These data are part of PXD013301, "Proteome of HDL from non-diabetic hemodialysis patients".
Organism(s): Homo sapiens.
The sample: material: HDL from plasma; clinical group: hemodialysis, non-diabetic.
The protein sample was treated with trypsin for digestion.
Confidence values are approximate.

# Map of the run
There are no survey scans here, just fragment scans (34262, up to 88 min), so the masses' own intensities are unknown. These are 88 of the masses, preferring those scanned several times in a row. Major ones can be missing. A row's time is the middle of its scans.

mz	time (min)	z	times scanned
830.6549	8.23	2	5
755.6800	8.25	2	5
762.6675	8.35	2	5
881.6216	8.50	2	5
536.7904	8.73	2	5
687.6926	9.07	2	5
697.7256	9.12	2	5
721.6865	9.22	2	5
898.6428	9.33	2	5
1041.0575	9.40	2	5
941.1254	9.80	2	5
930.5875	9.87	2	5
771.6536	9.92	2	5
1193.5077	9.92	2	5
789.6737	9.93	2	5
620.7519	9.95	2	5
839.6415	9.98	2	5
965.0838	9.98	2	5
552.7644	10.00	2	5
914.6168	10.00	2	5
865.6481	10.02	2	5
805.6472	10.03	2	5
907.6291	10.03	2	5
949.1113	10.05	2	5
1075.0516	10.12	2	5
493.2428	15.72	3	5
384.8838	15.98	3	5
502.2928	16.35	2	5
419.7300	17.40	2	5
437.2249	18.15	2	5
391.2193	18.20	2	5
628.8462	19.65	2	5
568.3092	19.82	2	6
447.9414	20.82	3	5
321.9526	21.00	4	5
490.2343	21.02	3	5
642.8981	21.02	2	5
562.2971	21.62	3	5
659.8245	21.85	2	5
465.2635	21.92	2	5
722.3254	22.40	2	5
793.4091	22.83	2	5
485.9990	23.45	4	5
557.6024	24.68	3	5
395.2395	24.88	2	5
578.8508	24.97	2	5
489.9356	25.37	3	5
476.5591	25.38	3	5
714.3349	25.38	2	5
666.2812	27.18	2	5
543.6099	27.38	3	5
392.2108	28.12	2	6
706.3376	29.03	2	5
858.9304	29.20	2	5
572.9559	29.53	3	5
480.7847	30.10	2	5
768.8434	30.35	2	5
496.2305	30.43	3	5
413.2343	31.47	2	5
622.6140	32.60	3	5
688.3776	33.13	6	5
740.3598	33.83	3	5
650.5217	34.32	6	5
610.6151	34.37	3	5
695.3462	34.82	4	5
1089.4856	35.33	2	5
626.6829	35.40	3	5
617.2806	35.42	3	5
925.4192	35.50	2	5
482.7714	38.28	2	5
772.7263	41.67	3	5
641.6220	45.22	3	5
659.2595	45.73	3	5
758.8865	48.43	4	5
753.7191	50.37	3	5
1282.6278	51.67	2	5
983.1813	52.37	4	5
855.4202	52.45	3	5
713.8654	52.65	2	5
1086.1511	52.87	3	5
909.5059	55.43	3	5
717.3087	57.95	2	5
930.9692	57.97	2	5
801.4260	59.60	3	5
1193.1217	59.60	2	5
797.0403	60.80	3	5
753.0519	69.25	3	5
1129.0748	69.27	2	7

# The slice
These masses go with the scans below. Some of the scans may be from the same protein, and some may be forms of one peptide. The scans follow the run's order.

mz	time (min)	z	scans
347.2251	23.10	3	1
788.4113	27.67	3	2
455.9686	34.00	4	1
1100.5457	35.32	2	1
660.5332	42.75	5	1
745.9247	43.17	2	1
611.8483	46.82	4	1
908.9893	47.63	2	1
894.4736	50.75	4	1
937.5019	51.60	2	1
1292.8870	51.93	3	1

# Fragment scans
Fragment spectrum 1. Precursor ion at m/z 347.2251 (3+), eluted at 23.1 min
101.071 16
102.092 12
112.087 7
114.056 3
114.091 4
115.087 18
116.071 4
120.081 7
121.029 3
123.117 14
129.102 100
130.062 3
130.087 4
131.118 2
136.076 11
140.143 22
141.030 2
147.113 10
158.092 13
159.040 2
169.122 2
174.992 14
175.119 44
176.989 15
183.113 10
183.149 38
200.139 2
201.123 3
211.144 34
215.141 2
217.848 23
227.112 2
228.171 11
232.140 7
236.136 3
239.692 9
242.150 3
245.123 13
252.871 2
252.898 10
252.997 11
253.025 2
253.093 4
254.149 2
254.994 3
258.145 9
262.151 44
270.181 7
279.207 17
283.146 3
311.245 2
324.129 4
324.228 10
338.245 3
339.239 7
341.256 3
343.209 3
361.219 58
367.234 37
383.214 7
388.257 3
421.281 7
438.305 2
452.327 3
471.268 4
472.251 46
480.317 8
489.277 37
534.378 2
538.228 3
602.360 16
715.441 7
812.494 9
Best match: VKPLLQVSR [high]
Source protein: Myosin-9 (MYH9, P35579)
Fragment ions: 361.219 (y3), 472.251 (y4-NH3), 262.151 (y2), 175.119 (y1), 489.277 (y4), 211.144 (b2-NH3), 602.360 (y5), 101.071 (imm. Q), 245.123 (y2-NH3), 158.092 (y1-NH3), 228.171 (b2), 324.228 (int PLL), 812.494 (y7), 715.441 (y6), 339.239 (int KPL), 421.281 (b4-NH3), 112.087 (imm. R-NH3), 471.268 (y4-H2O), 343.209 (y3-H2O), 236.136 (y4-H2O++), 438.305 (b4)

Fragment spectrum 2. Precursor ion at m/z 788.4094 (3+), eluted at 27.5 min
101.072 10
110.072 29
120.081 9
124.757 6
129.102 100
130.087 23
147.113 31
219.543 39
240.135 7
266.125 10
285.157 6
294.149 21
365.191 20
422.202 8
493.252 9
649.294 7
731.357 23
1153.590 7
Best match: not identified

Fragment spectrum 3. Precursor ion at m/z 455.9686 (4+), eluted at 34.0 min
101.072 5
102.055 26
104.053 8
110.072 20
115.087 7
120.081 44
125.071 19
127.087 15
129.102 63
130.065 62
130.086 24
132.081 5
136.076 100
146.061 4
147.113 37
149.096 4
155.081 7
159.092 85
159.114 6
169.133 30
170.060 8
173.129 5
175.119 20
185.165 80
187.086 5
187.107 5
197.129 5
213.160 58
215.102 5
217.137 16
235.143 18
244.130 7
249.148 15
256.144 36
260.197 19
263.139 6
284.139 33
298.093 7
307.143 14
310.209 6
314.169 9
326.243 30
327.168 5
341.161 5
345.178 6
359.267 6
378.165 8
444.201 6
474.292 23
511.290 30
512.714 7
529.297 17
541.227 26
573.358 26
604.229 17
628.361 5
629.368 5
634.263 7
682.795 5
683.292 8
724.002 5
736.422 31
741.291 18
Best match: LVLMPWGPWHC[+57.0215]HC[+57.0215]K [high]
Source protein: Protein MENT (MENT, Q9BUN1)
Fragment ions: 159.092 (imm. W), 185.165 (a2), 129.102 (y1-H2O), 213.160 (b2), 147.113 (y1), 326.243 (b3), 541.227 (y8++), 130.086 (y1-NH3), 110.072 (imm. H), 741.291 (y5), 604.229 (y4), 307.143 (y2), 104.053 (imm. M), 683.292 (y10++ isotope), 512.714 (y7++), 634.263 (y9++), 444.201 (y3), 341.161 (int PWG), 682.795 (y10++)

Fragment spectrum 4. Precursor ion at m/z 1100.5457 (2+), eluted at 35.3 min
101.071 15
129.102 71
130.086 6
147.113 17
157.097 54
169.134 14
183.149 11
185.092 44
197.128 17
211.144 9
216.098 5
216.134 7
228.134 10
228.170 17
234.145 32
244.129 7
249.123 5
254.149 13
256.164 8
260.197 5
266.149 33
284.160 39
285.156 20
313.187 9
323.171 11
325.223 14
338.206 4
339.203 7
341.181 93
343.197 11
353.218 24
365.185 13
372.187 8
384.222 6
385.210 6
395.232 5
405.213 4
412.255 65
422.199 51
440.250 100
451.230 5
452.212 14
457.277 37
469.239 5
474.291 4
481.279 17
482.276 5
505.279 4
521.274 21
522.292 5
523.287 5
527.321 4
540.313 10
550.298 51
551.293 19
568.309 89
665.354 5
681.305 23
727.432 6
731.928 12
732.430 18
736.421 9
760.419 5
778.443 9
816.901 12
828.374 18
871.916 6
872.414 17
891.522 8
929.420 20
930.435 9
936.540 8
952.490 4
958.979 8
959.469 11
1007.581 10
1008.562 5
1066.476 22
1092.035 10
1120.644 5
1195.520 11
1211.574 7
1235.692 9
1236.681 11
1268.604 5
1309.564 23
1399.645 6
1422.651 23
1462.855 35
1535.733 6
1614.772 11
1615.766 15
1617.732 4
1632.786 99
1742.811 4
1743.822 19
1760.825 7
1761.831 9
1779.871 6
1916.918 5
Best match: SPVGVQPILNEHTFC[+57.0215]VGMSK [high]
Source protein: Haptoglobin-related protein (HPR, P00739)
Fragment ions: 440.250 (b5), 1632.786 (y14), 341.181 (b4), 568.309 (b6), 129.102 (y1-H2O), 412.255 (a5), 157.097 (a2), 550.298 (b6-H2O), 185.092 (b2), 284.160 (b3), 266.149 (b3-H2O), 234.145 (y2), 353.218 (int PVGV), 1309.564 (y11), 681.305 (y6), 1422.651 (y12), 1066.476 (y9), 521.274 (y5), 285.156 (int GVQ), 929.420 (y8), 1743.822 (y15-NH3), 828.374 (y7), 872.414 (y15-NH3++), 197.128 (int PV), 481.279 (int PVGVQ), 147.113 (y1), 1615.766 (y14-NH3), 101.071 (imm. Q), 169.134 (int PV-CO), 254.149 (int PVG), 365.185 (y3), 816.901 (y14++), 1195.520 (y10), 323.171 (b4-H2O), 1614.772 (y14-H2O), 183.149 (int PI-CO), 540.313 (a6), 228.134 (int VQ), 1092.035 (parent-NH3++), 211.144 (int PI), 313.187 (a4), 778.443 (b8), 256.164 (a3), 891.522 (b9), 216.134 (y2-H2O), 339.203 (int QPI), 1535.733 (y13), 130.086 (y1-NH3), 871.916 (y15-H2O++), 384.222 (int VGVQ), 249.123 (int TF), 1916.918 (y17)

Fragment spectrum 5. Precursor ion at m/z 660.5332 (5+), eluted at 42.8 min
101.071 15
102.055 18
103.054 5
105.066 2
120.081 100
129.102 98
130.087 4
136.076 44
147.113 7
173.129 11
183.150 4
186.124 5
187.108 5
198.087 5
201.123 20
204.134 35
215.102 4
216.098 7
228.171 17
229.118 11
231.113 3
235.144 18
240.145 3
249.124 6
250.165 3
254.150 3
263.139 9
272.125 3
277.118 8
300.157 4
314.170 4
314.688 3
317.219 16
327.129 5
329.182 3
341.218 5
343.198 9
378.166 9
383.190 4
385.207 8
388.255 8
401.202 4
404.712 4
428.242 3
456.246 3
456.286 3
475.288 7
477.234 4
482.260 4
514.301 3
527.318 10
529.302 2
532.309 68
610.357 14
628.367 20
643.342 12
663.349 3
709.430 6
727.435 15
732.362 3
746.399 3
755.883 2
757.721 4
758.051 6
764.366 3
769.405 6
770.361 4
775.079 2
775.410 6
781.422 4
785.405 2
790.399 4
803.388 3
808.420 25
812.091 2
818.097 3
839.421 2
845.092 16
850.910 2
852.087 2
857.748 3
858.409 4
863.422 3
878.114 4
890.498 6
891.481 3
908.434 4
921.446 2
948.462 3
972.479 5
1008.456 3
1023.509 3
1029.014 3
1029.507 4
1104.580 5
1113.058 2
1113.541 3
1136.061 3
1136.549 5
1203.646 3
Best match: no confident match

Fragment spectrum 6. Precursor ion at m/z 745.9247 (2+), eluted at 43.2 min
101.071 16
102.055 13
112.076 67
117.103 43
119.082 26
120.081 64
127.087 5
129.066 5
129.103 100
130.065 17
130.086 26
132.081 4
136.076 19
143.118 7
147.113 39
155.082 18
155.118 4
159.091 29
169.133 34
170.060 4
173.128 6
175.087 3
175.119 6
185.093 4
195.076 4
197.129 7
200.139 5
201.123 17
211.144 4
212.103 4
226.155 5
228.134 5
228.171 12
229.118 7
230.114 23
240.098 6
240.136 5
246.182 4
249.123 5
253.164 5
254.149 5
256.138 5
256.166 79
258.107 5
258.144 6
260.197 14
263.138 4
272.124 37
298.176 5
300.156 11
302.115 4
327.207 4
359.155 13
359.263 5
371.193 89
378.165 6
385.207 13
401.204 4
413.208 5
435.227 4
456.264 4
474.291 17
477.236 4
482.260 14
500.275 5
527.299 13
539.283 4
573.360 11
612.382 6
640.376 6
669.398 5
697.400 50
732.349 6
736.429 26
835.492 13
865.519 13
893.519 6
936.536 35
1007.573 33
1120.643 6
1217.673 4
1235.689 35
Best match: unassigned

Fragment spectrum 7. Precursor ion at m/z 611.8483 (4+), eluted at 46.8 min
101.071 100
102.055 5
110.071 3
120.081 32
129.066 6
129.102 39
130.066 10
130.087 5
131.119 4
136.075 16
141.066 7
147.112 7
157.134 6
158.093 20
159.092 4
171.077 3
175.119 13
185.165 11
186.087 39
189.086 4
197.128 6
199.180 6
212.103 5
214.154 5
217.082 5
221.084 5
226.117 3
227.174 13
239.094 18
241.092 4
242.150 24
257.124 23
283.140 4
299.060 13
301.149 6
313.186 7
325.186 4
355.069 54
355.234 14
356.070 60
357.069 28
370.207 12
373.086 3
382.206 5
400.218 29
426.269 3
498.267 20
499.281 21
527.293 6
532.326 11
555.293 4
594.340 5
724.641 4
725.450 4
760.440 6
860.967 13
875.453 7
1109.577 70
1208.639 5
Best match: [+57.0215]-AGALQLLLVGDKVPHDLDMLLR [fairly high]
Source protein: Phospholipid transfer protein (PLTP, P55058)
Fragment ions: 101.071 (a1), 1109.577 (y9), 186.087 (b2), 400.218 (int VGDK), 242.150 (int LQ), 257.124 (b3), 498.267 (b5), 158.093 (a2), 355.234 (int LQL), 175.119 (y1), 860.967 (y15++), 227.174 (int LL), 370.207 (b4), 532.326 (y4), 875.453 (y7), 313.186 (int ALQ), 760.440 (y6), 199.180 (int LL-CO), 301.149 (int GDK), 197.128 (int VP), 129.066 (b1), 214.154 (int LQ-CO), 1208.639 (y10), 555.293 (y9++), 426.269 (int ALQL), 110.071 (imm. H)

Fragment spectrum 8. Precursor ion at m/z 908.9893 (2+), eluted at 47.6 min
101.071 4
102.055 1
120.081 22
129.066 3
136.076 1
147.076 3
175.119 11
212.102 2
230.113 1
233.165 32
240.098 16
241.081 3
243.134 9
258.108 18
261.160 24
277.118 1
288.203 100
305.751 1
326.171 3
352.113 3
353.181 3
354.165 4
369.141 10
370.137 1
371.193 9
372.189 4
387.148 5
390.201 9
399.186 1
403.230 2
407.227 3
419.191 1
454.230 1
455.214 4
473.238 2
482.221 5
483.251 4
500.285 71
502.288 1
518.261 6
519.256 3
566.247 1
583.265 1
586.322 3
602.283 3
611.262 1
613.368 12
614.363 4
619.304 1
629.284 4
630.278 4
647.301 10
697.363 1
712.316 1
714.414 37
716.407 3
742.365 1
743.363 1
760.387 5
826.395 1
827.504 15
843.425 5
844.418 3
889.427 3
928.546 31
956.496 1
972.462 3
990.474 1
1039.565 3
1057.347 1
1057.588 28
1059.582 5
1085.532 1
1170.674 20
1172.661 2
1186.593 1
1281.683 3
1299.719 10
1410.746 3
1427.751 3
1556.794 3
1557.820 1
Best match: FLEQELETITIPDLR [high]
Source protein: Phospholipid transfer protein (PLTP, P55058)
Fragment ions: 288.203 (y2), 500.285 (y4), 714.414 (y6), 233.165 (a2), 928.546 (y8), 1057.588 (y9), 261.160 (b2), 120.081 (imm. F), 1170.674 (y10), 258.108 (int EQ), 240.098 (int EQ-H2O), 827.504 (y7), 613.368 (y5), 175.119 (y1), 369.141 (int EQE-H2O), 647.301 (b5), 1299.719 (y11), 243.134 (int LE), 371.193 (int LEQ), 390.201 (b3), 518.261 (b4), 760.387 (b6), 387.148 (int EQE), 372.189 (b3-H2O), 483.251 (y4-NH3), 629.284 (b5-H2O), 101.071 (imm. Q), 630.278 (b5-NH3), 972.462 (b8-H2O), 326.171 (int IPD), 889.427 (b7), 1410.746 (y12-NH3), 353.181 (int LEQ-H2O), 403.230 (y3), 990.474 (b8), 743.363 (b6-NH3), 102.055 (imm. E), 1186.593 (b10-H2O), 619.304 (a5), 230.113 (int EQ-CO)

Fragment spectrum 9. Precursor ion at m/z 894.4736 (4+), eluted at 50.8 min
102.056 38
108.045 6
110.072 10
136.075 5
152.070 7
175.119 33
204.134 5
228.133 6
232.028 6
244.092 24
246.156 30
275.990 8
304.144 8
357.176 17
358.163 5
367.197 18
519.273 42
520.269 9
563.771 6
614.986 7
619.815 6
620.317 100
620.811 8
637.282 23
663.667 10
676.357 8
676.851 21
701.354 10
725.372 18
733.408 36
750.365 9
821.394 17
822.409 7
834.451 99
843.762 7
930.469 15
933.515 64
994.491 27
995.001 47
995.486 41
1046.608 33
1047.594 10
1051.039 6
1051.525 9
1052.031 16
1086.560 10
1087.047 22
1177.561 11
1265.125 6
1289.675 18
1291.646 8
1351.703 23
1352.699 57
Best match: SGN[+0.9840]TFRPEVHLLPPPSEELALNELVTLTC[+57.0215]LAR [medium]
Source protein: Immunoglobulin heavy constant alpha 1 (IGHA1, P01876) (or a close relative), if the peptide is right
Fragment ions: 620.317 (y5), 834.451 (y7), 933.515 (y8), 1352.699 (b12), 995.001 (b18++), 519.273 (y4), 102.056 (imm. E), 733.408 (y6), 175.119 (y1), 1046.608 (y9), 246.156 (y2), 244.092 (int NE), 637.282 (int PPPSEE), 1087.047 (b20++), 676.851 (b12++), 1289.675 (y11), 725.372 (b13++), 357.176 (int LNE), 1052.031 (b19++ isotope), 930.469 (b17++), 110.072 (imm. H), 701.354 (b19+++), 663.667 (b18+++), 1051.525 (b19++), 843.762 (b23+++), 1265.125 (b23++), 228.133 (int LN), 563.771 (b10++)

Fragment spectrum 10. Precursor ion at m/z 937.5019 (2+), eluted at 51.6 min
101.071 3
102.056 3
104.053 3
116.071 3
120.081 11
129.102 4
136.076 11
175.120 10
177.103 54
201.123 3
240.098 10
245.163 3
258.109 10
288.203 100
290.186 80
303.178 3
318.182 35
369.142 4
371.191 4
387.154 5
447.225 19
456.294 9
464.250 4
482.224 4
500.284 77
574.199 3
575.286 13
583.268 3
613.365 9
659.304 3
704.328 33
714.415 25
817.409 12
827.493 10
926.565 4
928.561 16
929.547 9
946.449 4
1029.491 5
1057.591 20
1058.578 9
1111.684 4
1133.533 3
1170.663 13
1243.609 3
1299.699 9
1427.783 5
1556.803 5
Against scan 8, this peptide measures about 57.03 Da heavier. The peaks in common include that scan's y4, y5, y6, y7, y8, y9, y10 and y11. Shifted by that mass: scan 8's b2 to 318.182, b3 to 447.225, b4 to 575.286, b5 to 704.328, b6 to 817.409.
Best match: [+57.0215]-FLEQELETITIPDLR [medium]
Source protein: Phospholipid transfer protein (PLTP, P55058), if the peptide is right
Fragment ions: 288.203 (y2), 290.186 (a2), 500.284 (y4), 177.103 (a1), 318.182 (b2), 704.328 (b5), 714.415 (y6), 1057.591 (y9), 447.225 (b3), 928.561 (y8), 1170.663 (y10), 575.286 (b4), 817.409 (b6), 120.081 (imm. F), 175.120 (y1), 827.493 (y7), 240.098 (int EQ-H2O), 258.109 (int EQ), 613.365 (y5), 1299.699 (y11), 1029.491 (b8-H2O), 1556.803 (y13), 1427.783 (y12), 387.154 (int EQE), 946.449 (b7), 371.191 (int LEQ), 369.142 (int EQE-H2O), 102.056 (imm. E), 1243.609 (b10-H2O), 101.071 (imm. Q)

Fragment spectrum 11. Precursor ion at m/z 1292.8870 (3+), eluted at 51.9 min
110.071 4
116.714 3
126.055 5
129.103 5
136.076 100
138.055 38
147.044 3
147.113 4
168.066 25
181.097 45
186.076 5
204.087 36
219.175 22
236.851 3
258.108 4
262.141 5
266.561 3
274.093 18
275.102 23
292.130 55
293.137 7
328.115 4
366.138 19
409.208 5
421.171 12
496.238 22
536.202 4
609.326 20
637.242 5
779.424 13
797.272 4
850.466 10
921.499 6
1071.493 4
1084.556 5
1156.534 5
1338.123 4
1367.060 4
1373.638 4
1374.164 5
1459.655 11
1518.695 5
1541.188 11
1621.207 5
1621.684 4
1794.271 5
Best match: YQEDTC[+57.0215]YGDAGSAFAVHDLEEDTW[+31.9898]YAAGILSFDK [fairly high]
Source protein: Haptoglobin-related protein (HPR, P00739)
Fragment ions: 136.076 (imm. Y), 292.130 (b2), 275.102 (b2-NH3), 496.238 (y4), 609.326 (y5), 779.424 (y7), 421.171 (b3), 850.466 (y8), 921.499 (y9), 262.141 (y2), 409.208 (y3), 1518.695 (y13), 637.242 (b5), 1084.556 (y10), 1156.534 (y20++), 129.103 (y1-H2O), 258.108 (int QE), 797.272 (b6), 536.202 (b4), 110.071 (imm. H), 147.113 (y1), 1071.493 (y18++)

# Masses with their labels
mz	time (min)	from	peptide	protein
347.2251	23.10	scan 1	VKPLLQVSR	MYH9
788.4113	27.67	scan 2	no label	-
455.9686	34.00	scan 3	LVLMPWGPWHC[+57.0215]HC[+57.0215]K	MENT
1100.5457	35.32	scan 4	SPVGVQPILNEHTFC[+57.0215]VGMSK	HPR
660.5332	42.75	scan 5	no label	-
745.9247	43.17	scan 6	no label	-
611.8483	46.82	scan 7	[+57.0215]-AGALQLLLVGDKVPHDLDMLLR	PLTP
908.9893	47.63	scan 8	FLEQELETITIPDLR	PLTP
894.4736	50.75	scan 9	SGN[+0.9840]TFRPEVHLLPPPSEELALNELVTLTC[+57.0215]LAR (uncertain)	IGHA1 (or a close relative), if the peptide is right
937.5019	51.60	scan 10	[+57.0215]-FLEQELETITIPDLR (uncertain)	PLTP, if the peptide is right
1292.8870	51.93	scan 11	YQEDTC[+57.0215]YGDAGSAFAVHDLEEDTW[+31.9898]YAAGILSFDK	HPR

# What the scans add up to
- Scans 4 and 11: 2 peptides of Haptoglobin-related protein (HPR, P00739). These scans cover residues 268-321 of its 348 residues.
- Scans 7 and 8: 2 peptides of Phospholipid transfer protein (PLTP, P55058). These scans cover residues 41-55 and 283-304 of its 493 residues. Scan 10 may belong here too.